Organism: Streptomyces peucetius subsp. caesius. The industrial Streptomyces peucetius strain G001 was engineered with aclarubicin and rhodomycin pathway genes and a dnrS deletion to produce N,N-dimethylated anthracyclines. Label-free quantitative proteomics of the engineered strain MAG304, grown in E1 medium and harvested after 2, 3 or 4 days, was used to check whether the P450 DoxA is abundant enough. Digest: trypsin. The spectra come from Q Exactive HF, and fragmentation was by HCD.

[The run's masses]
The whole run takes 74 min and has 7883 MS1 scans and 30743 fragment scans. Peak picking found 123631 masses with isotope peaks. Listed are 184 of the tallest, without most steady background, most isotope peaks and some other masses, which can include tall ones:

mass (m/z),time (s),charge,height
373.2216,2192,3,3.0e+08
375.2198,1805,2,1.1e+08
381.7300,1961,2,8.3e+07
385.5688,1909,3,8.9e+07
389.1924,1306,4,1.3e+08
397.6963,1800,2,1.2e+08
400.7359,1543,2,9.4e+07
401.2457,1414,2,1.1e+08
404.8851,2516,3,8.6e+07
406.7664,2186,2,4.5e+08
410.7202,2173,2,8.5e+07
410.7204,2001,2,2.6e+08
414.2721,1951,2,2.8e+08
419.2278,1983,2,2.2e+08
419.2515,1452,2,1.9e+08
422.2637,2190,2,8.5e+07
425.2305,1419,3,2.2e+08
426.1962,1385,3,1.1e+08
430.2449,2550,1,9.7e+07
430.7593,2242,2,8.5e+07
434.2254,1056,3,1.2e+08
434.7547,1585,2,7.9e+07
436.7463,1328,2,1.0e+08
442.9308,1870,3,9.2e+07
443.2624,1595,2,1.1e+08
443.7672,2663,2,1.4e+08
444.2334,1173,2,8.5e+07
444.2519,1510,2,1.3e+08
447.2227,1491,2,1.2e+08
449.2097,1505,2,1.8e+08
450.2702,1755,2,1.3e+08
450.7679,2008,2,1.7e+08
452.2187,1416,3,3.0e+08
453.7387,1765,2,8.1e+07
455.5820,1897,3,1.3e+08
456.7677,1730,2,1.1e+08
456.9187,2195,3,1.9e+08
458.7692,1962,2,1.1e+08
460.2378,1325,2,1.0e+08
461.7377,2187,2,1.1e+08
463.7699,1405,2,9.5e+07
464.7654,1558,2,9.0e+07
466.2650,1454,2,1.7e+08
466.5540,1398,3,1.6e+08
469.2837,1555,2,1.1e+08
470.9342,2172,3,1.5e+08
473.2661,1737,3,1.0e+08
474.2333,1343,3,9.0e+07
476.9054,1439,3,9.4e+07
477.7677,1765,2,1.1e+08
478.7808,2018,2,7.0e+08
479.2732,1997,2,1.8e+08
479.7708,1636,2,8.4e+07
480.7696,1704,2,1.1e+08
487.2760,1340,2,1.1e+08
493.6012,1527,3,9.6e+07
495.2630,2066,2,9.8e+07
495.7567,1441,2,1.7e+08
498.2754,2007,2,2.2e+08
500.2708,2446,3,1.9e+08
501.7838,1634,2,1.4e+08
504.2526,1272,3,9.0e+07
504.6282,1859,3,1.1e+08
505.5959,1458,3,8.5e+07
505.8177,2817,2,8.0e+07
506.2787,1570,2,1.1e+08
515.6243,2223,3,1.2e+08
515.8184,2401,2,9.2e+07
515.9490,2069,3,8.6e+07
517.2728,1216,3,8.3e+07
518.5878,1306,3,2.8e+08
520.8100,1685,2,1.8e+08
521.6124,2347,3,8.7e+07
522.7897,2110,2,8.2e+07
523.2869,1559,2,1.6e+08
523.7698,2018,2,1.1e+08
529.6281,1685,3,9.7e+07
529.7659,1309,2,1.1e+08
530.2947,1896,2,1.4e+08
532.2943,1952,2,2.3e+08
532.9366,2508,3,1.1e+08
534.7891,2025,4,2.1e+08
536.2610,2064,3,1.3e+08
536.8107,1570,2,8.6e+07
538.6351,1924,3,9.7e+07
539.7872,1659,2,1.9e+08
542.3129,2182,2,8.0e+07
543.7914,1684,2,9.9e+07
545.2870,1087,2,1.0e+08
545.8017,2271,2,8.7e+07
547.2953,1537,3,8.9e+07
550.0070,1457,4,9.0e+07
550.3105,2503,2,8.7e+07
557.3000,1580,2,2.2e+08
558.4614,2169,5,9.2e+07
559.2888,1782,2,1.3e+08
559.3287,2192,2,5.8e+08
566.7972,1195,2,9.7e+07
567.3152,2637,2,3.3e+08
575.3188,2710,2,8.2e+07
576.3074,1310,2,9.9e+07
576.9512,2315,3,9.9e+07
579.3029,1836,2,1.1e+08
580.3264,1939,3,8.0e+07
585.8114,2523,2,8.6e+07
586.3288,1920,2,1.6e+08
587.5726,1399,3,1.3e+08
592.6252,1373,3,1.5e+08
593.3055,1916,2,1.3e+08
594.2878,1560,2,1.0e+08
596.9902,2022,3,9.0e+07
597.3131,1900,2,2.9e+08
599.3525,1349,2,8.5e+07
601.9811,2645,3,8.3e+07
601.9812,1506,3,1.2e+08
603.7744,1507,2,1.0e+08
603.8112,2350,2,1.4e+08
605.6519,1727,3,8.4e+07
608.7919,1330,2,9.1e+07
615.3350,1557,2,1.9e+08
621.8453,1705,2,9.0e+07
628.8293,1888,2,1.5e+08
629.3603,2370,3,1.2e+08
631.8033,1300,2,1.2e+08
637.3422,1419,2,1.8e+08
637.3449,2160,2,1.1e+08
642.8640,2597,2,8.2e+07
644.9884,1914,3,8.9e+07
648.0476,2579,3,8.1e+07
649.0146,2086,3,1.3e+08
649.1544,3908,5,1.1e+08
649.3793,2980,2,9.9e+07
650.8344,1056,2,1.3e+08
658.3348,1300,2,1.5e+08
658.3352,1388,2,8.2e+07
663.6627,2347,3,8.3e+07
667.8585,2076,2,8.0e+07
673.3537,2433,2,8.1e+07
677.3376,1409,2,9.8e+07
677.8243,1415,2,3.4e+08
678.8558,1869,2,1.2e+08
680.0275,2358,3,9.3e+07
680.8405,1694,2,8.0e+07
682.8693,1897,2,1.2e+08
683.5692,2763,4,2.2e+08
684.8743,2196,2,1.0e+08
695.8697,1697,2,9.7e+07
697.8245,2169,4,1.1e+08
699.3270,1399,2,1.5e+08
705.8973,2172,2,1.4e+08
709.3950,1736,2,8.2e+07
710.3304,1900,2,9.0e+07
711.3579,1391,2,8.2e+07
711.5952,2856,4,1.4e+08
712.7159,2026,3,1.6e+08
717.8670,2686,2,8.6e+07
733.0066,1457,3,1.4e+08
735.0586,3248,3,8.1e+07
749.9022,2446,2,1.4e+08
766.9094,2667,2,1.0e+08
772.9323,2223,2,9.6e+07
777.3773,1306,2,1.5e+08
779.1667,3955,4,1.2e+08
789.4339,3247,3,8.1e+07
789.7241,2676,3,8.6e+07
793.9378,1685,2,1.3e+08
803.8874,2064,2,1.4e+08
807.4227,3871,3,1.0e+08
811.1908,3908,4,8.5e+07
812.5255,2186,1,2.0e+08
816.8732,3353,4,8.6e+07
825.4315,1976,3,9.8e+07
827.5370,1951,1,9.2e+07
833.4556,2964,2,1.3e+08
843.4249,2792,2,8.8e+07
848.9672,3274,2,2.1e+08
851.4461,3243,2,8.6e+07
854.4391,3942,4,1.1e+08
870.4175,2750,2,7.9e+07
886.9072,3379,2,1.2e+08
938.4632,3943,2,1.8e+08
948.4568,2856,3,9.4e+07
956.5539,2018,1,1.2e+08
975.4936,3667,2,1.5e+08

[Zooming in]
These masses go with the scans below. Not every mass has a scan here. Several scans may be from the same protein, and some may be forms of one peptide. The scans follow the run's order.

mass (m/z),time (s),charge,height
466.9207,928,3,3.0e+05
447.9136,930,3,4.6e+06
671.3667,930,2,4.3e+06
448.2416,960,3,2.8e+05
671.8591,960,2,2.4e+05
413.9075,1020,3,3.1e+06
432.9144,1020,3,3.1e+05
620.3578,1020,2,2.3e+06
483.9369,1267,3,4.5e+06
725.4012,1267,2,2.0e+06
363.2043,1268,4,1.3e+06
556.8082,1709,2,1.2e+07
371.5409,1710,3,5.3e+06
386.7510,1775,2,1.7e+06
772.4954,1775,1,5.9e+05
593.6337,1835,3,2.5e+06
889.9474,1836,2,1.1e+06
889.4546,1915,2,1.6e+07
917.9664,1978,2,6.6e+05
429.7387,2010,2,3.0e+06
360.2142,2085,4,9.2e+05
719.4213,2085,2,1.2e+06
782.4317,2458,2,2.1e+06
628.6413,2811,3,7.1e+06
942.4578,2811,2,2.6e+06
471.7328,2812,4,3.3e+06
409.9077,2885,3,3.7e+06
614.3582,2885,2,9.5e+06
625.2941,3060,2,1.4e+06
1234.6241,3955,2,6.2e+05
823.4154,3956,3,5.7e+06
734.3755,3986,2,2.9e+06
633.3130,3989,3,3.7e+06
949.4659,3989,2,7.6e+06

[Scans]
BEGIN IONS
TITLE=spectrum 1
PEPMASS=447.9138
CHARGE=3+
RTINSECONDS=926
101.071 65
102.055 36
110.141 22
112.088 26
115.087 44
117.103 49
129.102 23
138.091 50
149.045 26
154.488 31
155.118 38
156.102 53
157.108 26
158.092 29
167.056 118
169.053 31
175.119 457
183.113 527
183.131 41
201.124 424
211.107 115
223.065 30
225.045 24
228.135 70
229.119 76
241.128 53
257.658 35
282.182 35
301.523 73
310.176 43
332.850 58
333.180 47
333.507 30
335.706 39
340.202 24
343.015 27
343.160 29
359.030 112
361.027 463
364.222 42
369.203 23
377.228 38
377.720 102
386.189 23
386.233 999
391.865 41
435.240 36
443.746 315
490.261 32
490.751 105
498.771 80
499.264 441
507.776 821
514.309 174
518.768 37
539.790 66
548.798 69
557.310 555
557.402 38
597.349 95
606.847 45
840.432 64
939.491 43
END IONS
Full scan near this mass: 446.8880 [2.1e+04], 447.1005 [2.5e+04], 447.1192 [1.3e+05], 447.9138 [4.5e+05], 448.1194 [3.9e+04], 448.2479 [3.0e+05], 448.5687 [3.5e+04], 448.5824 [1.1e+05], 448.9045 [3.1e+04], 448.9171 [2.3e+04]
Fragment matches: 175.119 (y1), 514.309 (y4), 257.658 (y4++), 335.706 (y5++), 386.233 (y6++), 443.746 (y7++), 507.776 (y8++), 557.310 (y9++), 606.847 (y10++), 229.119 (b2), 157.108 (y1-H2O), 158.092 (y1-NH3), 377.228 (y6-H2O++), 377.720 (y6-NH3++), 498.771 (y8-H2O++), 499.264 (y8-NH3++), 548.798 (y9-NH3++), 211.107 (b2-H2O), 310.176 (b3-H2O), 102.055 (a1), 201.124 (a2), 228.135 (internal VQ), 343.160 (internal VQD), 101.071 (imm Q), 112.088 (imm R-NH3)
Suggested sequence: EVVQDTRPNKR
Probability: 99%
Runners-up: -

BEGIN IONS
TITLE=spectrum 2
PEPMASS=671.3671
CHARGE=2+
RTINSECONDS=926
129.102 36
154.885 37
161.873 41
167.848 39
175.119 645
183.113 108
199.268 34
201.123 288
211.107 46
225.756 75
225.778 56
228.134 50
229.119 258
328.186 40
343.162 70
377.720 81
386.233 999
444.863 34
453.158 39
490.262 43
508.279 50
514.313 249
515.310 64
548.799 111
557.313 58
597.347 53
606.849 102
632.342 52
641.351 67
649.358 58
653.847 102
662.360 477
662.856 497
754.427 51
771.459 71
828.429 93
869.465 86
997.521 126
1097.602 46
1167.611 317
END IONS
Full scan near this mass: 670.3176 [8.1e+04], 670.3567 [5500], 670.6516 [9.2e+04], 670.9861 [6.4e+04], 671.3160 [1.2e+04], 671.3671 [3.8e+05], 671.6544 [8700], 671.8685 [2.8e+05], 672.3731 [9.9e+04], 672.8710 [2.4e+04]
Same neutral mass as scan 1, at another charge and at about the same time. The peaks in common include that scan's b2, y1, y4, y6++, y9++ and y10++.
Fragment matches: 175.119 (y1), 514.313 (y4), 771.459 (y6), 386.233 (y6++), 557.313 (y9++), 606.849 (y10++), 229.119 (b2), 328.186 (b3), 828.429 (b7), 1167.611 (b10), 754.427 (y6-NH3), 377.720 (y6-NH3++), 869.465 (y7-NH3), 997.521 (y8-NH3), 548.799 (y9-NH3++), 211.107 (b2-H2O), 201.123 (a2), 662.360 (precursor-H2O++), 662.856 (precursor-NH3++), 228.134 (internal VQ), 343.162 (internal VQD)
Suggested sequence: EVVQDTRPNKR
Probability: 99%
Runners-up: -

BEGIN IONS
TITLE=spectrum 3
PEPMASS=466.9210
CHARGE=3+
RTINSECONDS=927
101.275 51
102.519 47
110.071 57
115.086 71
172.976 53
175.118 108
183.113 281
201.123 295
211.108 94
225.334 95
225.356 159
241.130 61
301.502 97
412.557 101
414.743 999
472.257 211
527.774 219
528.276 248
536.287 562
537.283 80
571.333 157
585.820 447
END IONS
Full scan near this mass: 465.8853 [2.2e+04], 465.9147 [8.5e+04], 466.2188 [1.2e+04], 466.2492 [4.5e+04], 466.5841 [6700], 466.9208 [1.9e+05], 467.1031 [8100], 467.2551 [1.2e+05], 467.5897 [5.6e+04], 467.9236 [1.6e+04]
Against scan 2, the neutral mass is about 57.02 Da heavier. Recurring here: that scan's y1. Moved by the same mass, divided by the ion's charge: scan 2's y4 to 571.333, y6++ to 414.743, y9++ to 585.820.
Fragment matches: 175.118 (y1), 571.333 (y4), 414.743 (y6++), 472.257 (y7++), 536.287 (y8++), 585.820 (y9++), 527.774 (y8-NH3++), 211.108 (b2-H2O), 201.123 (a2), 528.276 (y8-NH3++ M+1)
Suggested sequence: EVVQDTRPNK[Carbamidomethyl]R
Probability: 70%
Runners-up: -

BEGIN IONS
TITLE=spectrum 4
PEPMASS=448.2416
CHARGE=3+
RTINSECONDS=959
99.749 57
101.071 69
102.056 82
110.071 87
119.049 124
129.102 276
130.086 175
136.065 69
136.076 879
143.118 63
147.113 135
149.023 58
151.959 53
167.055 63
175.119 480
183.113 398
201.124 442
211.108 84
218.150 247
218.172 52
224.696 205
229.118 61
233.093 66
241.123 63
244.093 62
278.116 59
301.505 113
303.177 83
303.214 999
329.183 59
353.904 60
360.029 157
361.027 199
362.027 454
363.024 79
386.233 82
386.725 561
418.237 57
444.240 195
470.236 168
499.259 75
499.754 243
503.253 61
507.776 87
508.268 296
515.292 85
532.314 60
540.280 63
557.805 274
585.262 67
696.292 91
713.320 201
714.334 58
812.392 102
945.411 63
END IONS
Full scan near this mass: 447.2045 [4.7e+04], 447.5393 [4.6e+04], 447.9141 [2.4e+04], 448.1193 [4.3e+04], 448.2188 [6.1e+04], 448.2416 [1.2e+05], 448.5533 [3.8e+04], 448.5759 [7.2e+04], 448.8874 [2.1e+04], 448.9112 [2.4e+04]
Relative to scan 2, this peptide measures about 0.98 Da heavier. Shared peaks include that scan's b2 and y1. Shifted by that mass, divided by the ion's charge: scan 2's y4 to 515.292, y6++ to 386.725, y9++ to 557.805.
Fragment matches: 175.119 (y1), 303.214 (y2), 418.237 (y3), 515.292 (y4), 386.725 (y6++), 444.240 (y7++), 508.268 (y8++), 557.805 (y9++), 229.118 (b2), 499.259 (y8-H2O++), 499.754 (y8-NH3++), 211.108 (b2-H2O), 102.056 (a1), 201.124 (a2), 244.093 (internal QD), 470.236 (internal DTRP), 101.071 (imm Q)
Suggested sequence: EVVQDTRPN[Deamidated]KR
Probability: 99%
Runners-up: -

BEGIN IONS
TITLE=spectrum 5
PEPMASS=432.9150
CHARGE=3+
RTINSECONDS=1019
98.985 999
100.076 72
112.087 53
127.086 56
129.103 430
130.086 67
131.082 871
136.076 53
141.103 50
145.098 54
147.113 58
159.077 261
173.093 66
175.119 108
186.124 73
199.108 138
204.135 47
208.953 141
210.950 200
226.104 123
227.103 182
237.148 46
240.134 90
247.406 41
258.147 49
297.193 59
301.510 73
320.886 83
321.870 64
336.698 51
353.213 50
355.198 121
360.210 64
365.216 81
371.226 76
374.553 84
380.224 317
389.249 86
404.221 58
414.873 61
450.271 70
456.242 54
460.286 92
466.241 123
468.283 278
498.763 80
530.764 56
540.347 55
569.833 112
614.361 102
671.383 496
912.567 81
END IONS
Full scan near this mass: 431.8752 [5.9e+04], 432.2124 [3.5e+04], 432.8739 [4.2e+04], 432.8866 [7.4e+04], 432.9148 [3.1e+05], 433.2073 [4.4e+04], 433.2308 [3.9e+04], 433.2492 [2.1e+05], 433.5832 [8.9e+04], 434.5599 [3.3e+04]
Fragment matches: 147.113 (y1), 389.249 (y3), 460.286 (y4), 671.383 (y6), 912.567 (y8), 569.833 (y10++), 380.224 (y10+++), 159.077 (b2), 129.103 (y1-H2O), 130.086 (y1-NH3), 131.082 (a2), 355.198 (internal PEK), 371.226 (internal EKI), 468.283 (internal PEKI)
Suggested sequence: SAPEKIPNAGK[Carbamidomethyl]K
Probability: 70%
Runners-up: -
Source protein: Coproheme decarboxylase (chdC, A0ABY6IDR7), if the peptide is right

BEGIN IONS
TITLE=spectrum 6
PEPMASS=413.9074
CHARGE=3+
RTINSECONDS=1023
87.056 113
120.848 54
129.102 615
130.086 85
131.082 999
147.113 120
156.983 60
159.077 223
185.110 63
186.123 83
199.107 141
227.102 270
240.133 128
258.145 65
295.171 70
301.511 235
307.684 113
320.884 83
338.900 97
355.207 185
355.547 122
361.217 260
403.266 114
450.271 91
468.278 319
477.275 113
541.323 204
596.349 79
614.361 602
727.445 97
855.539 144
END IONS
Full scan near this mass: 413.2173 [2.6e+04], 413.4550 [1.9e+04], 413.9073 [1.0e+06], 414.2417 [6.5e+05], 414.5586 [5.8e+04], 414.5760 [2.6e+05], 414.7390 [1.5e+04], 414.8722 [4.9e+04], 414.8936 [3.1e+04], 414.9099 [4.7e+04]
Fragment matches: 147.113 (y1), 403.266 (y4), 614.361 (y6), 307.684 (y6++), 727.445 (y7), 855.539 (y8), 541.323 (y10++), 361.217 (y10+++), 159.077 (b2), 129.102 (y1-H2O), 130.086 (y1-NH3), 131.082 (a2), 186.123 (internal GK), 199.107 (internal PE-CO), 227.102 (internal PE), 240.133 (internal EK-H2O), 258.145 (internal EK), 468.278 (internal PEKI), 87.056 (imm N)
Suggested sequence: SAPEKIPNAGKK
Probability: 99%
Runners-up: -
Source protein: Coproheme decarboxylase (chdC, A0ABY6IDR7)

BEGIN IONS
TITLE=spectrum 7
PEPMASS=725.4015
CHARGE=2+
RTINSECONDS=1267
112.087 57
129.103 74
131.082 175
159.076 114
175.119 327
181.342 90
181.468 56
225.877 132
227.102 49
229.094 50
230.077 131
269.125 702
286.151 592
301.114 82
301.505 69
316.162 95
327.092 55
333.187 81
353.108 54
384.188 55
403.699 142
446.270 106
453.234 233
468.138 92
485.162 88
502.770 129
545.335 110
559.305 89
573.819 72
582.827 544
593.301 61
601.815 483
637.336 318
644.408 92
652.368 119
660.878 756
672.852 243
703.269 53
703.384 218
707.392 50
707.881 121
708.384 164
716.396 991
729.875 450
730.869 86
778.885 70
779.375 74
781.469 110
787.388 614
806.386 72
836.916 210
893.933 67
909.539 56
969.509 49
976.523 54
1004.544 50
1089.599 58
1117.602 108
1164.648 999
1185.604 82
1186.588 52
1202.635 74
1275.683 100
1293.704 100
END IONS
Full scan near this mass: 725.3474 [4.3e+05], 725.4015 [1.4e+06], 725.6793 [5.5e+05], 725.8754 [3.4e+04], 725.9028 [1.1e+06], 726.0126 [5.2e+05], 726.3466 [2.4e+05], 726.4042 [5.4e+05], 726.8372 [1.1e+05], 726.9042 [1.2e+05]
Fragment matches: 175.119 (y1), 333.187 (y3), 446.270 (y4), 545.335 (y5), 644.408 (y6), 781.469 (y7), 909.539 (y8), 1164.648 (y11), 582.827 (y11++), 660.878 (y12++), 286.151 (b2), 806.386 (b7), 403.699 (b7++), 453.234 (b8++), 502.770 (b9++), 1117.602 (b10), 559.305 (b10++), 1275.683 (b12), 316.162 (y3-NH3), 573.819 (y11-H2O++), 652.368 (y12-NH3++), 269.125 (b2-NH3), 716.396 (precursor-H2O++), 131.082 (internal GT-CO), 159.076 (internal GT), 384.188 (internal PGTQ), 112.087 (imm R-NH3)
Suggested sequence: ERPGTQHVVITGR
Probability: 99%
Runners-up: -
Source protein: Cob(I)yrinic acid a,c-diamide adenosyltransferase (cobO, A0ABY6I384)

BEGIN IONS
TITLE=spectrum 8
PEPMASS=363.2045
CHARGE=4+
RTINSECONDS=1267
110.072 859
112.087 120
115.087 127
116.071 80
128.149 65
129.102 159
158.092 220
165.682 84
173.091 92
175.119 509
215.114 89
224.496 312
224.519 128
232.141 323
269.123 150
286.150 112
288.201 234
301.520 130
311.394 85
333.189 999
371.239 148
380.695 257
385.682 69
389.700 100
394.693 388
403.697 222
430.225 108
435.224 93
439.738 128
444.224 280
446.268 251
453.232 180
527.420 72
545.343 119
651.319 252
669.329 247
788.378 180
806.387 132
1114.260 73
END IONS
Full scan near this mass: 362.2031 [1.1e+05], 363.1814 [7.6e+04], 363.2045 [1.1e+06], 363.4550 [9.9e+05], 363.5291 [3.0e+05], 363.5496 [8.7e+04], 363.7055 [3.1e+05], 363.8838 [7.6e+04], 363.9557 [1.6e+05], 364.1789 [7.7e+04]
Same neutral mass as scan 7, in a different charge state and at about the same time. The peaks in common include scan 7's b2, b7, b7++, b8++, y1, y3, y4 and y5.
Fragment matches: 175.119 (y1), 232.141 (y2), 333.189 (y3), 446.268 (y4), 545.343 (y5), 286.150 (b2), 669.329 (b6), 806.387 (b7), 403.697 (b7++), 453.232 (b8++), 158.092 (y1-NH3), 215.114 (y2-NH3), 269.123 (b2-NH3), 651.319 (b6-H2O), 788.378 (b7-H2O), 394.693 (b7-H2O++), 444.224 (b8-H2O++), 110.072 (imm H), 112.087 (imm R-NH3)
Suggested sequence: ERPGTQHVVITGR
Probability: 99%
Runners-up: -
Source protein: Cob(I)yrinic acid a,c-diamide adenosyltransferase (cobO, A0ABY6I384)

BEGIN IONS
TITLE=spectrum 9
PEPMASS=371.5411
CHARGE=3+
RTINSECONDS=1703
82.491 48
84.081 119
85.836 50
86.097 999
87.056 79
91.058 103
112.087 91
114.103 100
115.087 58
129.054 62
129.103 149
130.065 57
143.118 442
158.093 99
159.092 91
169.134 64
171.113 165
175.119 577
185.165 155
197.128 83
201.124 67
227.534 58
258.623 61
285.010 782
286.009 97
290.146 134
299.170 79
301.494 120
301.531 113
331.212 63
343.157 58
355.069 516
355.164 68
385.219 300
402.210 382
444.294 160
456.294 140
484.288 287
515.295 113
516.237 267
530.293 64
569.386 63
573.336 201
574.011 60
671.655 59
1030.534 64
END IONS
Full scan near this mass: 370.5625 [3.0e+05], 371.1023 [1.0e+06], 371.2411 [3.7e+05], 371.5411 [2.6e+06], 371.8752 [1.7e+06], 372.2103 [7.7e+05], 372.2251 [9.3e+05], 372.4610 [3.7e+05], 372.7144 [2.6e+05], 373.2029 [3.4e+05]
Fragment matches: 175.119 (y1), 290.146 (y2), 516.237 (y4), 258.623 (y4++), 385.219 (b3), 484.288 (b4), 158.093 (y1-NH3), 456.294 (a4), 86.097 (imm L/I), 112.087 (imm R-NH3)
Suggested sequence: LRDVLPEDR
Probability: 99%
Runners-up: -
Source protein: Coproheme decarboxylase (chdC, A0ABY6IDR7)

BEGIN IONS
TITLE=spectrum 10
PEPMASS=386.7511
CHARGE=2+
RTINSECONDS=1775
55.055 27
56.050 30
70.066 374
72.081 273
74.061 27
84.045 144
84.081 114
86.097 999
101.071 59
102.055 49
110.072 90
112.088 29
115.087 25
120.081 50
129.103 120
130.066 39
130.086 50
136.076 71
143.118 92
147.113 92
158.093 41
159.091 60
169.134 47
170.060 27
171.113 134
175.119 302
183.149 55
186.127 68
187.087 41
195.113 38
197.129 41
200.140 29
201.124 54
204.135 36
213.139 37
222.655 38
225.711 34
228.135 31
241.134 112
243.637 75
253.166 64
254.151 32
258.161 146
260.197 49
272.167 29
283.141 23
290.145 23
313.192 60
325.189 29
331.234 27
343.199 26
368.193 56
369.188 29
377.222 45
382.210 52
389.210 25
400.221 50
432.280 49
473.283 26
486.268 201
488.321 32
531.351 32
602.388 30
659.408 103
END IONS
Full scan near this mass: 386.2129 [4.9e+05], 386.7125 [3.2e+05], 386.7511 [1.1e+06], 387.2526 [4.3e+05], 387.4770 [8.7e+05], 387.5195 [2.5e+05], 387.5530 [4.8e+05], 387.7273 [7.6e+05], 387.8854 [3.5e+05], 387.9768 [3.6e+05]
Fragment matches: 147.113 (y1), 260.197 (y2), 531.351 (y5), 602.388 (y6), 171.113 (b2), 400.221 (b5), 129.103 (y1-H2O), 130.086 (y1-NH3), 382.210 (b5-H2O), 143.118 (a2), 343.199 (internal IASA), 84.081 (imm K-NH3), 86.097 (imm L/I)
Suggested sequence: GIASALLK
Probability: 98%
Runners-up: -

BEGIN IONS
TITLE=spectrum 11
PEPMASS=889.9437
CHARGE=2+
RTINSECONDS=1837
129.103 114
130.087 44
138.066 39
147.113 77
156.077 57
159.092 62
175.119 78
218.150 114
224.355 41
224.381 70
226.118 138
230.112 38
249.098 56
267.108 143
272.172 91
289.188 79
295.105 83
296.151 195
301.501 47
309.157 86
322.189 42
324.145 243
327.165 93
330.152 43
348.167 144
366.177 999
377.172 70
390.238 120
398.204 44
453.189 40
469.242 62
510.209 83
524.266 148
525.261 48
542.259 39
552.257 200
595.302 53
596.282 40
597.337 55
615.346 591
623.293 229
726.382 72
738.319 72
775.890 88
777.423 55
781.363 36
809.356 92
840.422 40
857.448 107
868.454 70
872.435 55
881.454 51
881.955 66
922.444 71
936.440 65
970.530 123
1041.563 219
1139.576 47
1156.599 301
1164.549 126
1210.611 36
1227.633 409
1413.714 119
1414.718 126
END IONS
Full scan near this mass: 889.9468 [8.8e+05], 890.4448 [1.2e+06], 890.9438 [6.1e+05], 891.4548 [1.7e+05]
Fragment matches: 147.113 (y1), 218.150 (y2), 289.188 (y3), 390.238 (y4), 615.346 (y6), 857.448 (y8), 970.530 (y9), 1041.563 (y10), 1156.599 (y11), 1227.633 (y12), 1413.714 (y13), 775.890 (y14++), 840.422 (y15++), 366.177 (b3), 552.257 (b4), 623.293 (b5), 738.319 (b6), 809.356 (b7), 922.444 (b8), 1164.549 (b10), 781.363 (b14++), 129.103 (y1-H2O), 130.087 (y1-NH3), 597.337 (y6-H2O), 726.382 (y7-NH3), 1139.576 (y11-NH3), 1210.611 (y12-NH3), 348.167 (b3-H2O), 595.302 (a5), 226.118 (internal QP), 230.112 (internal QT), 249.098 (internal EH-H2O), 267.108 (internal EH), 296.151 (internal HW-CO), 309.157 (internal PQT-H2O), 324.145 (internal HW), 327.165 (internal PQT), 398.204 (internal PQTA), 453.189 (internal EHW), 469.242 (internal PQTAA), 510.209 (internal HWAN[Deamidated]), 159.092 (imm W), 1414.718 (y13 M+1)
Suggested sequence: VEHWAN[Deamidated]ALNQPQTAAK
Probability: 99%
Runners-up: -

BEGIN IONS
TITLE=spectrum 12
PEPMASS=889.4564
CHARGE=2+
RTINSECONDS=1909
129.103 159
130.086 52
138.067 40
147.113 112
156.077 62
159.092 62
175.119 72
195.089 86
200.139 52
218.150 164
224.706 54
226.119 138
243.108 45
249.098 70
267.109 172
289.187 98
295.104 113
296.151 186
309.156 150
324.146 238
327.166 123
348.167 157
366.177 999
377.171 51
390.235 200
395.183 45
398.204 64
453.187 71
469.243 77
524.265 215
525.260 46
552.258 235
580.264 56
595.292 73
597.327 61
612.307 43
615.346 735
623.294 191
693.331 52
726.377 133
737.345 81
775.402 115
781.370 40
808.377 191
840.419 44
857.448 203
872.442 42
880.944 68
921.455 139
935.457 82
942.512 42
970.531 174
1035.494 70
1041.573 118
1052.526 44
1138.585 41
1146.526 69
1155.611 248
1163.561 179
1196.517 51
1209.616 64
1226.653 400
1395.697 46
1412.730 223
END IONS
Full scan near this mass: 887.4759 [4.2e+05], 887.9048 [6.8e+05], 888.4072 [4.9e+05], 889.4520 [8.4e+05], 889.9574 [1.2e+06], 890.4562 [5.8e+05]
Against scan 11, the neutral mass is about 0.97 Da lighter. The peaks in common include that scan's y1, y2, y3, y4, y6, y8, y9 and y10. Shifted by that mass: that scan's b6 to 737.345, b7 to 808.377, b8 to 921.455, b10 to 1163.561, y11 to 1155.611.
Fragment matches: 147.113 (y1), 218.150 (y2), 289.187 (y3), 390.235 (y4), 615.346 (y6), 857.448 (y8), 970.531 (y9), 1041.573 (y10), 1155.611 (y11), 1226.653 (y12), 1412.730 (y13), 775.402 (y14++), 366.177 (b3), 552.258 (b4), 623.294 (b5), 737.345 (b6), 808.377 (b7), 921.455 (b8), 1035.494 (b9), 1163.561 (b10), 129.103 (y1-H2O), 130.086 (y1-NH3), 200.139 (y2-H2O), 726.377 (y7-NH3), 840.419 (y8-NH3), 1138.585 (y11-NH3), 1209.616 (y12-NH3), 1395.697 (y13-NH3), 348.167 (b3-H2O), 1146.526 (b10-NH3), 524.265 (a4), 880.944 (precursor-NH3++), 226.119 (internal QP), 243.108 (internal NQ), 249.098 (internal EH-H2O), 267.109 (internal EH), 296.151 (internal HW-CO), 309.156 (internal PQT-H2O), 324.146 (internal HW), 327.166 (internal PQT), 395.183 (internal HWA), 398.204 (internal PQTA), 453.187 (internal EHW), 469.243 (internal PQTAA), 159.092 (imm W)
Suggested sequence: VEHWANALNQPQTAAK
Probability: 99%
Runners-up: -

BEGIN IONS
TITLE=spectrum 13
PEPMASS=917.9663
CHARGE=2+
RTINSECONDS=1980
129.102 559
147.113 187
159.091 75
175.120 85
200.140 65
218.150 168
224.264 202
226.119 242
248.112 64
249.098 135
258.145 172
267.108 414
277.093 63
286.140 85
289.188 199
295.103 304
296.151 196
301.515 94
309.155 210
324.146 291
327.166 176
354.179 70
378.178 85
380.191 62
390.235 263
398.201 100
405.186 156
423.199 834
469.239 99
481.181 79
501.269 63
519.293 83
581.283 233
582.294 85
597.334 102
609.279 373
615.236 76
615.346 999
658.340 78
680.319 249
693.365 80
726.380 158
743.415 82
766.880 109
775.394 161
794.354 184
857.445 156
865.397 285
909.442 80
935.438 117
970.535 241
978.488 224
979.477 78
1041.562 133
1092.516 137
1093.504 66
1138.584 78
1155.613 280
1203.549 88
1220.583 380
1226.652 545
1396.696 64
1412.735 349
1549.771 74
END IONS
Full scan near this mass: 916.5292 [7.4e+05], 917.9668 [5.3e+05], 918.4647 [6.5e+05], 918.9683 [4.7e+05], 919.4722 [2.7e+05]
Relative to scan 12, this peptide measures about 57.02 Da heavier. Shared peaks include scan 12's y6, y8, y9, y10, y11, y12, y13 and y14++. Moved by the same mass: that scan's b3 to 423.199, b4 to 609.279, b5 to 680.319, b6 to 794.354, b7 to 865.397.
Fragment matches: 147.113 (y1), 218.150 (y2), 289.188 (y3), 390.235 (y4), 615.346 (y6), 743.415 (y7), 857.445 (y8), 970.535 (y9), 1041.562 (y10), 1155.613 (y11), 1226.652 (y12), 1412.735 (y13), 1549.771 (y14), 775.394 (y14++), 286.140 (b2), 423.199 (b3), 609.279 (b4), 680.319 (b5), 794.354 (b6), 865.397 (b7), 978.488 (b8), 1092.516 (b9), 1220.583 (b10), 200.140 (y2-H2O), 501.269 (y5-NH3), 597.334 (y6-H2O), 726.380 (y7-NH3), 1138.584 (y11-NH3), 766.880 (y14-NH3++), 405.186 (b3-H2O), 1203.549 (b10-NH3), 129.102 (a1), 258.145 (a2), 581.283 (a4), 909.442 (precursor-NH3++), 226.119 (internal QP), 249.098 (internal EH-H2O), 267.108 (internal EH), 296.151 (internal HW-CO), 309.155 (internal PQT-H2O), 324.146 (internal HW), 327.166 (internal PQT), 354.179 (internal QPQ), 398.201 (internal PQTA), 469.239 (internal PQTAA), 159.091 (imm W)
Suggested sequence: [Carbamidomethyl]-VEHWANALNQPQTAAK
Probability: 70%
Runners-up: VE[Carbamidomethyl]HWANALNQPQTAAK, 5%
Positional isomers that this scan does not fully resolve.

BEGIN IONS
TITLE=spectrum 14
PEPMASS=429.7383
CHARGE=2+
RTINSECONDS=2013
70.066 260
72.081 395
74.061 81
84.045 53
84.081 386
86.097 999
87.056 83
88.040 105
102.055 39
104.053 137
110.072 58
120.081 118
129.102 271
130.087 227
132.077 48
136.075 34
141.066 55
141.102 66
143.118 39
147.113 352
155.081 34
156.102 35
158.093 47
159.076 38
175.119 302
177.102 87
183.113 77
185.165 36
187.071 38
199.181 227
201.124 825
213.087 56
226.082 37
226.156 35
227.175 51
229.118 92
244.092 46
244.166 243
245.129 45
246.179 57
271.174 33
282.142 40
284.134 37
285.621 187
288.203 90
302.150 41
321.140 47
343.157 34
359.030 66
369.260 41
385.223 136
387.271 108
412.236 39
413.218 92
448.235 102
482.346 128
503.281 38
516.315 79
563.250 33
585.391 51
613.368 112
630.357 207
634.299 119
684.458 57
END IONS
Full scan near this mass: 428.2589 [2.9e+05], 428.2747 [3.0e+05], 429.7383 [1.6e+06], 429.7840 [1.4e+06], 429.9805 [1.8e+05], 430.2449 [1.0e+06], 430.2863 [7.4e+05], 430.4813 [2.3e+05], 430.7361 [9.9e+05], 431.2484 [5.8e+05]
Fragment matches: 175.119 (y1), 288.203 (y2), 387.271 (y3), 516.315 (y4), 630.357 (y5), 229.118 (b2), 343.157 (b3), 158.093 (y1-NH3), 271.174 (y2-NH3), 369.260 (y3-H2O), 88.040 (a1), 201.124 (a2), 226.082 (internal NE-H2O), 244.092 (internal NE), 72.081 (imm V), 84.045 (imm E-H2O), 86.097 (imm L/I), 87.056 (imm N), 102.055 (imm E)
Suggested sequence: DLNEVIR
Probability: 75%
Runners-up: -
Source protein: Coproheme decarboxylase (chdC, A0ABY6IDR7), if the peptide is right

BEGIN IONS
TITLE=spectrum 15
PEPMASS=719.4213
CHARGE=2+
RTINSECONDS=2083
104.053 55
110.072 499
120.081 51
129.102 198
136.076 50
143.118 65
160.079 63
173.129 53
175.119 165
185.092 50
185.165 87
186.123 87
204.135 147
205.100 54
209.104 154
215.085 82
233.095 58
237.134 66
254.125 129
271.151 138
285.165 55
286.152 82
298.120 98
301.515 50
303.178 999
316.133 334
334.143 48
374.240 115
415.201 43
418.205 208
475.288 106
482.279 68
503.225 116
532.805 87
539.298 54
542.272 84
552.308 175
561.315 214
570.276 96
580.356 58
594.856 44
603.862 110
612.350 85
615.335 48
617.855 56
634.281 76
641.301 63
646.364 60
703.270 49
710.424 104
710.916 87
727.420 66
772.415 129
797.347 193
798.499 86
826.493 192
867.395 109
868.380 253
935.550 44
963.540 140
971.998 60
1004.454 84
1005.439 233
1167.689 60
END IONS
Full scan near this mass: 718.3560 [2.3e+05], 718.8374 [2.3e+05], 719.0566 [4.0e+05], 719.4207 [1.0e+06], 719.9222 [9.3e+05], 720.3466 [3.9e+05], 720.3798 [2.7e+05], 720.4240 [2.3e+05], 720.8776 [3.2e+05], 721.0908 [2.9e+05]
Fragment matches: 204.135 (y2), 374.240 (y4), 475.288 (y5), 612.350 (y6), 1167.689 (y11), 271.151 (b2), 580.356 (b5), 727.420 (b6), 826.493 (b7), 482.279 (b8++), 532.805 (b9++), 561.315 (b10++), 617.855 (b11++), 646.364 (b12++), 129.102 (y1-H2O), 186.123 (y2-H2O), 254.125 (b2-NH3), 552.308 (b10-H2O++), 798.499 (a7), 110.072 (imm H), 120.081 (imm F)
Suggested sequence: NRPLVFVHTGIGK
Probability: 99%
Runners-up: -
Source protein: Cob(I)yrinic acid a,c-diamide adenosyltransferase (cobO, A0ABY6I384)

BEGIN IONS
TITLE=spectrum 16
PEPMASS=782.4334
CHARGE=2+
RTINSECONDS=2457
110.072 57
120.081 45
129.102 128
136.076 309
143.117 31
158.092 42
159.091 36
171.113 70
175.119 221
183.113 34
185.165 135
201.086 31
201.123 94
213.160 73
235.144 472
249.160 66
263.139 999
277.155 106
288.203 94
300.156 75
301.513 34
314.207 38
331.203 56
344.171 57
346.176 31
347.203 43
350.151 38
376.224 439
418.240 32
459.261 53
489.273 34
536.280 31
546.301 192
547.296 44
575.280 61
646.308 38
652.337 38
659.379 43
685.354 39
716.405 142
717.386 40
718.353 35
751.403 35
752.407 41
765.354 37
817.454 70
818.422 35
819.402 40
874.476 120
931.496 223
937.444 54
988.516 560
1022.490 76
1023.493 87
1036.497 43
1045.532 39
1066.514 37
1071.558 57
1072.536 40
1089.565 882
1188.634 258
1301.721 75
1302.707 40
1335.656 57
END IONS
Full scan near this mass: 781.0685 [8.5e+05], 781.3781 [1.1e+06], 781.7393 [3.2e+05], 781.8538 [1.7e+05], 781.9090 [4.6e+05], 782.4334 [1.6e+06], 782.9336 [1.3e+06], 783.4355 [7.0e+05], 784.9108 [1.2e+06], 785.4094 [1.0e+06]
Fragment matches: 175.119 (y1), 347.203 (y3), 418.240 (y4), 489.273 (y5), 546.301 (y6), 659.379 (y7), 716.405 (y8), 817.454 (y9), 874.476 (y10), 931.496 (y11), 988.516 (y12), 1089.565 (y13), 1188.634 (y14), 1301.721 (y15), 263.139 (b2), 376.224 (b3), 158.092 (y1-NH3), 1071.558 (y13-H2O), 1072.536 (y13-NH3), 536.280 (y13-H2O++), 235.144 (a2), 143.117 (internal GI-CO), 171.113 (internal GI), 183.113 (internal VT-H2O), 185.165 (internal LV-CO), 201.123 (internal VT), 213.160 (internal LV), 249.160 (internal YL-CO), 277.155 (internal YL), 314.207 (internal LVT), 136.076 (imm Y)
Suggested sequence: VYLVTGGGTGIGAATAR
Probability: 99%
Runners-up: -

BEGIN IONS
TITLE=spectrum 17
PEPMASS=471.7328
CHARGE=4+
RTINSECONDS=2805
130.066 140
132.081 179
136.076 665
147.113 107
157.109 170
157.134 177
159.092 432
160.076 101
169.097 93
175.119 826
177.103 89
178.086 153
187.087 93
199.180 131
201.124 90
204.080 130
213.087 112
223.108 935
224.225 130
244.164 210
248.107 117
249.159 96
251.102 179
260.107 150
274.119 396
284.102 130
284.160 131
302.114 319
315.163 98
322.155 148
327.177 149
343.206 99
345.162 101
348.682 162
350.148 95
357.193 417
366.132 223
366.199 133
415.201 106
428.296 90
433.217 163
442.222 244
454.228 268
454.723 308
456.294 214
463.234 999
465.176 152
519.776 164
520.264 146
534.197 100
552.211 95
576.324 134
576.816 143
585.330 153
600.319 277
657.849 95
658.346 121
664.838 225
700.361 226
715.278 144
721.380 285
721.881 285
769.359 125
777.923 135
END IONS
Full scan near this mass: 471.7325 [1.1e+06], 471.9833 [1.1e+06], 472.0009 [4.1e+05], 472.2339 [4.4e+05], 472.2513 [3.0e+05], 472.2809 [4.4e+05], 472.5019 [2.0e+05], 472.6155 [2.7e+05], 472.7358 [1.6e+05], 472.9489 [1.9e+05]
Fragment matches: 175.119 (y1), 244.164 (y3++), 366.199 (y5++), 315.163 (y7+++), 585.330 (y9++), 251.102 (b2), 366.132 (b3), 552.211 (b4), 715.278 (b5), 157.109 (y1-H2O), 357.193 (y5-H2O++), 415.201 (y6-NH3++), 463.234 (y7-H2O++), 519.776 (y8-H2O++), 520.264 (y8-NH3++), 576.324 (y9-H2O++), 576.816 (y9-NH3++), 657.849 (y10-H2O++), 658.346 (y10-NH3++), 534.197 (b4-H2O), 223.108 (a2), 213.087 (internal PD), 274.119 (internal DW-CO), 302.114 (internal DW), 322.155 (internal WY-CO), 350.148 (internal WY), 465.176 (internal YDW), 769.359 (internal PDEDRR), 136.076 (imm Y), 159.092 (imm W)
Suggested sequence: SYDWYLLPDEDRRR
Probability: 99%
Runners-up: -
Source protein: Coproheme decarboxylase (chdC, A0ABY6IDR7)

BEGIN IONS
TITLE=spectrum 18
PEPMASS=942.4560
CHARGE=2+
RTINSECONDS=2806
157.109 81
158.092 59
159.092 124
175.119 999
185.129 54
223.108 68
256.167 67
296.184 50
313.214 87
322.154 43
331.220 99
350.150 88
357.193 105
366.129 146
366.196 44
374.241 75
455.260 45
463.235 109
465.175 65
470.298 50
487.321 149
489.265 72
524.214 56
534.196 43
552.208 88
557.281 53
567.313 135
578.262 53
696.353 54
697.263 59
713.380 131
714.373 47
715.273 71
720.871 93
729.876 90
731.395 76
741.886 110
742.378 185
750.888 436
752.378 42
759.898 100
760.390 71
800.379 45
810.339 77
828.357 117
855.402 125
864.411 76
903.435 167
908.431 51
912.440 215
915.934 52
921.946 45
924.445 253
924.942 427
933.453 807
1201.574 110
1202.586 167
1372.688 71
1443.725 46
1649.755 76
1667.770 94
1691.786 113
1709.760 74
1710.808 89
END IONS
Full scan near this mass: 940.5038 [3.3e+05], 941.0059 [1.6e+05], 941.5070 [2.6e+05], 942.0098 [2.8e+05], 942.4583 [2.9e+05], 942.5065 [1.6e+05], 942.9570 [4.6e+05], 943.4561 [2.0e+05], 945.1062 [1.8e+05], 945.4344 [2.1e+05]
Same neutral mass as scan 17, in a different charge state and at about the same time. Recurring here: that scan's b3, b4, b5 and y1.
Fragment matches: 175.119 (y1), 331.220 (y2), 487.321 (y3), 731.395 (y5), 759.898 (y11++), 366.129 (b3), 552.208 (b4), 715.273 (b5), 828.357 (b6), 855.402 (b13++), 157.109 (y1-H2O), 158.092 (y1-NH3), 470.298 (y3-NH3), 713.380 (y5-H2O), 714.373 (y5-NH3), 463.235 (y7-H2O++), 750.888 (y11-H2O++), 534.196 (b4-H2O), 697.263 (b5-H2O), 810.339 (b6-H2O), 1691.786 (b13-H2O), 223.108 (a2), 524.214 (a4), 933.453 (precursor-H2O++), 322.154 (internal WY-CO), 350.150 (internal WY), 465.175 (internal YDW), 557.281 (internal EDRR), 578.262 (internal DWYL), 159.092 (imm W)
Suggested sequence: SYDWYLLPDEDRRR
Probability: 99%
Runners-up: -
Source protein: Coproheme decarboxylase (chdC, A0ABY6IDR7)

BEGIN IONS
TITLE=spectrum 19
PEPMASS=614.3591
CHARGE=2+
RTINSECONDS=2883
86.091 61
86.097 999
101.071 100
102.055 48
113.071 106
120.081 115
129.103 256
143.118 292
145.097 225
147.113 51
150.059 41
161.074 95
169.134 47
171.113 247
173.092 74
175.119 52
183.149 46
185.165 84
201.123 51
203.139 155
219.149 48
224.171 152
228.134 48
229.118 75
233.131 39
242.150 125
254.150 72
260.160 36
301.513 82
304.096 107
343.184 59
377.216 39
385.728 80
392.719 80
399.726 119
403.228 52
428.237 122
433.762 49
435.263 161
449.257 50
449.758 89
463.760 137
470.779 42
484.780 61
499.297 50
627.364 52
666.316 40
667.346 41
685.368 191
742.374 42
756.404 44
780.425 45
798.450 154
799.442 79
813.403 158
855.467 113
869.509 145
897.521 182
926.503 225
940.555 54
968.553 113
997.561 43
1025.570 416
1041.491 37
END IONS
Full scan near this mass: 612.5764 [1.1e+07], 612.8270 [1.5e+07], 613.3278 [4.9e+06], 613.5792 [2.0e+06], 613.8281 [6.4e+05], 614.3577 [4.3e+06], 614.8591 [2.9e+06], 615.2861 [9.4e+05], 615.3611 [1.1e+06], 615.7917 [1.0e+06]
Fragment matches: 203.139 (y2), 260.160 (y3), 499.297 (b4), 685.368 (b6), 343.184 (b6++), 798.450 (b7), 399.726 (b7++), 897.521 (b8), 449.257 (b8++), 968.553 (b9), 484.780 (b9++), 1025.570 (b10), 242.150 (y3-H2O), 667.346 (b6-H2O), 780.425 (b7-H2O), 940.555 (a9), 228.134 (internal VAG), 86.097 (imm L/I)
Suggested sequence: RKDVADLVAGLA
Probability: 99%
Runners-up: -
Source protein: Coproheme decarboxylase (chdC, A0ABY6IDR7)

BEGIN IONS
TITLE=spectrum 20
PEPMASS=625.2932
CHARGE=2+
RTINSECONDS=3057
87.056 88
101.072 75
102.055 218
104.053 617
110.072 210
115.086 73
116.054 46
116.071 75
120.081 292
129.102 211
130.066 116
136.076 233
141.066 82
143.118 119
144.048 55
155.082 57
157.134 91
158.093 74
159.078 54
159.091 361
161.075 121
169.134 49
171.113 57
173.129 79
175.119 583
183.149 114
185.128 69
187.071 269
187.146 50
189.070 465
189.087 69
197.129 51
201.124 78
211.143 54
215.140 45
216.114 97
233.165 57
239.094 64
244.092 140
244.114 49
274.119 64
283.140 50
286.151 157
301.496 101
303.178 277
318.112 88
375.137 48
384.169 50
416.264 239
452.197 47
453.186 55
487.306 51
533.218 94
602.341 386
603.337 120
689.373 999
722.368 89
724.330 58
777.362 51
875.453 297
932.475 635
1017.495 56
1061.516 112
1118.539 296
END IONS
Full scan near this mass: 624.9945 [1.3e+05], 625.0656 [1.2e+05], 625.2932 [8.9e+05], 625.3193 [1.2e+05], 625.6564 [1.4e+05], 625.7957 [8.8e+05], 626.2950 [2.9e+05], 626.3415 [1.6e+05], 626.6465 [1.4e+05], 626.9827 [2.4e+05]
Fragment matches: 175.119 (y1), 303.178 (y2), 416.264 (y3), 602.341 (y4), 689.373 (y5), 875.453 (y6), 932.475 (y7), 1061.516 (y8), 1118.539 (y9), 189.070 (b2), 318.112 (b3), 375.137 (b4), 158.093 (y1-NH3), 286.151 (y2-NH3), 161.075 (a2), 159.078 (internal GE-CO), 187.071 (internal GE), 244.092 (internal GEG), 274.119 (internal WS), 101.072 (imm Q), 102.055 (imm E), 104.053 (imm M), 159.091 (imm W)
Suggested sequence: MGEGWSWIQR
Probability: 99%
Runners-up: -
Source protein: Cob(I)yrinic acid a,c-diamide adenosyltransferase (cobO, A0ABY6I384)

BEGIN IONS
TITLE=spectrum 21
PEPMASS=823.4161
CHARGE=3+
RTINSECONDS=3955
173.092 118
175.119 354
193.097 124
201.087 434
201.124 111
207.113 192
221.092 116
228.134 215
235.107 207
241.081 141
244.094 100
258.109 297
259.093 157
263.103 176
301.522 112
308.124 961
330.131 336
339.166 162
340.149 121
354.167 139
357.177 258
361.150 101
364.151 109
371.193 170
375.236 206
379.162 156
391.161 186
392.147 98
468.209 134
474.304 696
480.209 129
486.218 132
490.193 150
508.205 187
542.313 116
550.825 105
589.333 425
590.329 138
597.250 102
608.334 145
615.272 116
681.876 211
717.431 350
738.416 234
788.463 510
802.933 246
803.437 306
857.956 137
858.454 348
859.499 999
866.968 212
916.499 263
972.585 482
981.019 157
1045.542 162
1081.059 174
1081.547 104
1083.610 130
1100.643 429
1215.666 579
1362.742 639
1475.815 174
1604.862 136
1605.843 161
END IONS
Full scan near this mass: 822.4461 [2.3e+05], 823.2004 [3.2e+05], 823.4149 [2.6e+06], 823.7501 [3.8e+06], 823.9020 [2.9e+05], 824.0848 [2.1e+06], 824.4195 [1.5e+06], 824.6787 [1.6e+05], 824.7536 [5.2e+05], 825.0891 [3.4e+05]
Fragment matches: 175.119 (y1), 375.236 (y3), 474.304 (y4), 589.333 (y5), 717.431 (y6), 788.463 (y7), 859.499 (y8), 972.585 (y9), 1100.643 (y10), 550.825 (y10++), 1215.666 (y11), 608.334 (y11++), 1362.742 (y12), 681.876 (y12++), 1475.815 (y13), 738.416 (y13++), 1604.862 (y14), 802.933 (y14++), 866.968 (y15++), 916.499 (y16++), 981.019 (y17++), 1045.542 (y18++), 1081.059 (y19++), 308.124 (b3), 379.162 (b4), 508.205 (b5), 1083.610 (y10-NH3), 542.313 (y10-NH3++), 857.956 (y15-H2O++), 858.454 (y15-NH3++), 361.150 (b4-H2O), 490.193 (b5-H2O), 480.209 (a5), 173.092 (internal AE-CO), 193.097 (internal GY-CO), 201.087 (internal AE), 201.124 (internal VT), 207.113 (internal YA-CO), 221.092 (internal GY), 228.134 (internal VQ), 235.107 (internal YA), 241.081 (internal EE-H2O), 244.094 (internal DQ), 258.109 (internal QE), 259.093 (internal EE), 263.103 (internal FD), 330.131 (internal AEE), 339.166 (internal EVQ-H2O), 357.177 (internal EVQ), 364.151 (internal YAE), 371.193 (internal QEL), 391.161 (internal FDQ), 486.218 (internal EEVQ), 803.437 (y14++ M+1)
Suggested sequence: SGYAEEVQELFDQLAAKDVTVR
Probability: 99%
Runners-up: -
Source protein: Coproheme decarboxylase (chdC, A0ABY6IDR7)

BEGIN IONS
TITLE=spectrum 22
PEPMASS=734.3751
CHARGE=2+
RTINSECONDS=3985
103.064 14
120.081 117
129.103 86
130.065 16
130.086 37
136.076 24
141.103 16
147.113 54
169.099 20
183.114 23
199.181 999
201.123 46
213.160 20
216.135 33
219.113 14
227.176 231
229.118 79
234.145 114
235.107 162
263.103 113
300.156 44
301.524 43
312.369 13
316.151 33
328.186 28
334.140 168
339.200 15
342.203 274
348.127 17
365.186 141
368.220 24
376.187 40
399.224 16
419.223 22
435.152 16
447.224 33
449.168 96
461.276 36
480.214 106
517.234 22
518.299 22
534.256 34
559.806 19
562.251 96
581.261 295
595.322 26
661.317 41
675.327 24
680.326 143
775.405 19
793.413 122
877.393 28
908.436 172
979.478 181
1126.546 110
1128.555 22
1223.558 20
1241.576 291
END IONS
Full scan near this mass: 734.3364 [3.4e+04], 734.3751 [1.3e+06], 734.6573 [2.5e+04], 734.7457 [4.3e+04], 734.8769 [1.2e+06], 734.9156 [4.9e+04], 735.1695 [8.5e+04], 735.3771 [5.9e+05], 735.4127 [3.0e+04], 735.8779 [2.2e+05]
Fragment matches: 147.113 (y1), 234.145 (y2), 365.186 (y3), 480.214 (y4), 581.261 (y5), 680.326 (y6), 793.413 (y7), 908.436 (y8), 979.478 (y9), 1126.546 (y10), 1241.576 (y11), 227.176 (b2), 342.203 (b3), 129.103 (y1-H2O), 130.086 (y1-NH3), 216.135 (y2-H2O), 775.405 (y7-H2O), 1223.558 (y11-H2O), 199.181 (a2), 183.114 (internal VT-H2O), 201.123 (internal VT), 213.160 (internal LV), 219.113 (internal FA), 229.118 (internal ID), 235.107 (internal DF-CO), 263.103 (internal DF), 300.156 (internal ADL), 316.151 (internal VTD), 328.186 (internal DLV), 334.140 (internal DFA), 376.187 (internal IDF), 399.224 (internal ADLV), 435.152 (internal TDMS), 447.224 (internal IDFA), 449.168 (internal DFAD), 120.081 (imm F)
Suggested sequence: LIDFADLVTDMSK
Probability: 99%
Runners-up: -
Source protein: Cob(I)yrinic acid a,c-diamide adenosyltransferase (cobO, A0ABY6I384)

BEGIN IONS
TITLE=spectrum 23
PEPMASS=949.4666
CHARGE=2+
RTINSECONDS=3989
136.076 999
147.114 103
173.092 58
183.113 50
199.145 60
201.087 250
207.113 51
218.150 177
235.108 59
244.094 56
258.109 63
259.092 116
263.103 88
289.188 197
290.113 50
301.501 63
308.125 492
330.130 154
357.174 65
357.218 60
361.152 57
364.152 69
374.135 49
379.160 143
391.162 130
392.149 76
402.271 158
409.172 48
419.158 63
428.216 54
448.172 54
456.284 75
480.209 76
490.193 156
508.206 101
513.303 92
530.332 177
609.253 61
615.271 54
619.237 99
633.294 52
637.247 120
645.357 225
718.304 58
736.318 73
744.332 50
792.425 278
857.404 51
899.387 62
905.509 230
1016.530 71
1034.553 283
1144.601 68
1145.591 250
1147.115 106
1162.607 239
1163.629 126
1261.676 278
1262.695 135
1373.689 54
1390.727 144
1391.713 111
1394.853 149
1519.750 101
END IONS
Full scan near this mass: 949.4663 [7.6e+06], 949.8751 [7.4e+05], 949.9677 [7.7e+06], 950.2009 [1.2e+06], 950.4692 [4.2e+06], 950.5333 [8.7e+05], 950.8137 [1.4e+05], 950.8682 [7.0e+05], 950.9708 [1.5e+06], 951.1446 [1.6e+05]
Against scan 21, the neutral mass is about 570.31 Da lighter. Recurring here: that scan's b3, b4 and b5. Moved by the same mass: that scan's y7 to 218.150 (y2 here), y8 to 289.188 (y3 here), y9 to 402.271 (y4 here), y10 to 530.332 (y5 here), y11 to 645.357 (y6 here).
Fragment matches: 147.114 (y1), 218.150 (y2), 289.188 (y3), 402.271 (y4), 530.332 (y5), 645.357 (y6), 792.425 (y7), 905.509 (y8), 1034.553 (y9), 1162.607 (y10), 1261.676 (y11), 1390.727 (y12), 1519.750 (y13), 308.125 (b3), 379.160 (b4), 508.206 (b5), 637.247 (b6), 736.318 (b7), 513.303 (y5-NH3), 1016.530 (y9-H2O), 1144.601 (y10-H2O), 1145.591 (y10-NH3), 1373.689 (y12-NH3), 290.113 (b3-H2O), 361.152 (b4-H2O), 490.193 (b5-H2O), 619.237 (b6-H2O), 718.304 (b7-H2O), 480.209 (a5), 609.253 (a6), 173.092 (internal AE-CO), 201.087 (internal AE), 207.113 (internal YA-CO), 235.108 (internal YA), 244.094 (internal DQ), 258.109 (internal QE), 259.092 (internal EE), 263.103 (internal FD), 330.130 (internal AEE), 364.152 (internal YAE), 391.162 (internal FDQ), 428.216 (internal DQLA), 136.076 (imm Y)
Suggested sequence: SGYAEEVQELFDQLAAK
Probability: 99%
Runners-up: -
Source protein: Coproheme decarboxylase (chdC, A0ABY6IDR7)

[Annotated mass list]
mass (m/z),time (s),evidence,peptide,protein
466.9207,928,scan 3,EVVQDTRPNK[Carbamidomethyl]R (uncertain),-
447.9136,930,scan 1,EVVQDTRPNKR,-
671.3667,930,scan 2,EVVQDTRPNKR,-
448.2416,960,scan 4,EVVQDTRPN[Deamidated]KR,-
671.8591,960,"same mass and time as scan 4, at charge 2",EVVQDTRPN[Deamidated]KR,-
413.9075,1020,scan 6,SAPEKIPNAGKK,chdC
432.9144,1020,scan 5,SAPEKIPNAGK[Carbamidomethyl]K (uncertain),"chdC, if the peptide is right"
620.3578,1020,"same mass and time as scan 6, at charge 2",SAPEKIPNAGKK,chdC
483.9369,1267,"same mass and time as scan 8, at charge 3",ERPGTQHVVITGR,cobO
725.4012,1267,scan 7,ERPGTQHVVITGR,cobO
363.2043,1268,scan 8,ERPGTQHVVITGR,cobO
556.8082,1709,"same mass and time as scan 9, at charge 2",LRDVLPEDR,chdC
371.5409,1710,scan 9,LRDVLPEDR,chdC
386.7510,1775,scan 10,GIASALLK,-
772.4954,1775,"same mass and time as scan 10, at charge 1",GIASALLK,-
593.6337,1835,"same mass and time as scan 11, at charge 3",VEHWAN[Deamidated]ALNQPQTAAK,-
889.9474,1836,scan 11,VEHWAN[Deamidated]ALNQPQTAAK,-
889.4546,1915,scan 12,VEHWANALNQPQTAAK,-
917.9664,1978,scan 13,[Carbamidomethyl]-VEHWANALNQPQTAAK (uncertain),-
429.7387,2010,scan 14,DLNEVIR (uncertain),"chdC, if the peptide is right"
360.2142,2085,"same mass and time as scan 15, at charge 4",NRPLVFVHTGIGK,cobO
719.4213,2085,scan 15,NRPLVFVHTGIGK,cobO
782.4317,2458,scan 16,VYLVTGGGTGIGAATAR,-
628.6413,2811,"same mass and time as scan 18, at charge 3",SYDWYLLPDEDRRR,chdC
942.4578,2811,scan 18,SYDWYLLPDEDRRR,chdC
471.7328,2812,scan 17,SYDWYLLPDEDRRR,chdC
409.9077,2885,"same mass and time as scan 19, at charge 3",RKDVADLVAGLA,chdC
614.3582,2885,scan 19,RKDVADLVAGLA,chdC
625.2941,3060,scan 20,MGEGWSWIQR,cobO
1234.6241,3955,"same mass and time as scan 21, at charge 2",SGYAEEVQELFDQLAAKDVTVR,chdC
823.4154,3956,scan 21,SGYAEEVQELFDQLAAKDVTVR,chdC
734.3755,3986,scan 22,LIDFADLVTDMSK,cobO
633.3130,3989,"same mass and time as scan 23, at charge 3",SGYAEEVQELFDQLAAK,chdC
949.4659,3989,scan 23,SGYAEEVQELFDQLAAK,chdC

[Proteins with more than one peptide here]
- Scans 6, 9, 17, 18, 19, 21 and 23: 6 peptides of Coproheme decarboxylase (chdC, A0ABY6IDR7). These scans cover residues 2-13, 31-61, 144-157 and 226-237 of its 237 residues. Scans 5 and 14 may belong here too.
- Scans 7, 8, 15, 20 and 22: 4 peptides of Cob(I)yrinic acid a,c-diamide adenosyltransferase (cobO, A0ABY6I384). These scans cover residues 21-33, 89-98, 155-167 and 173-185 of its 202 residues.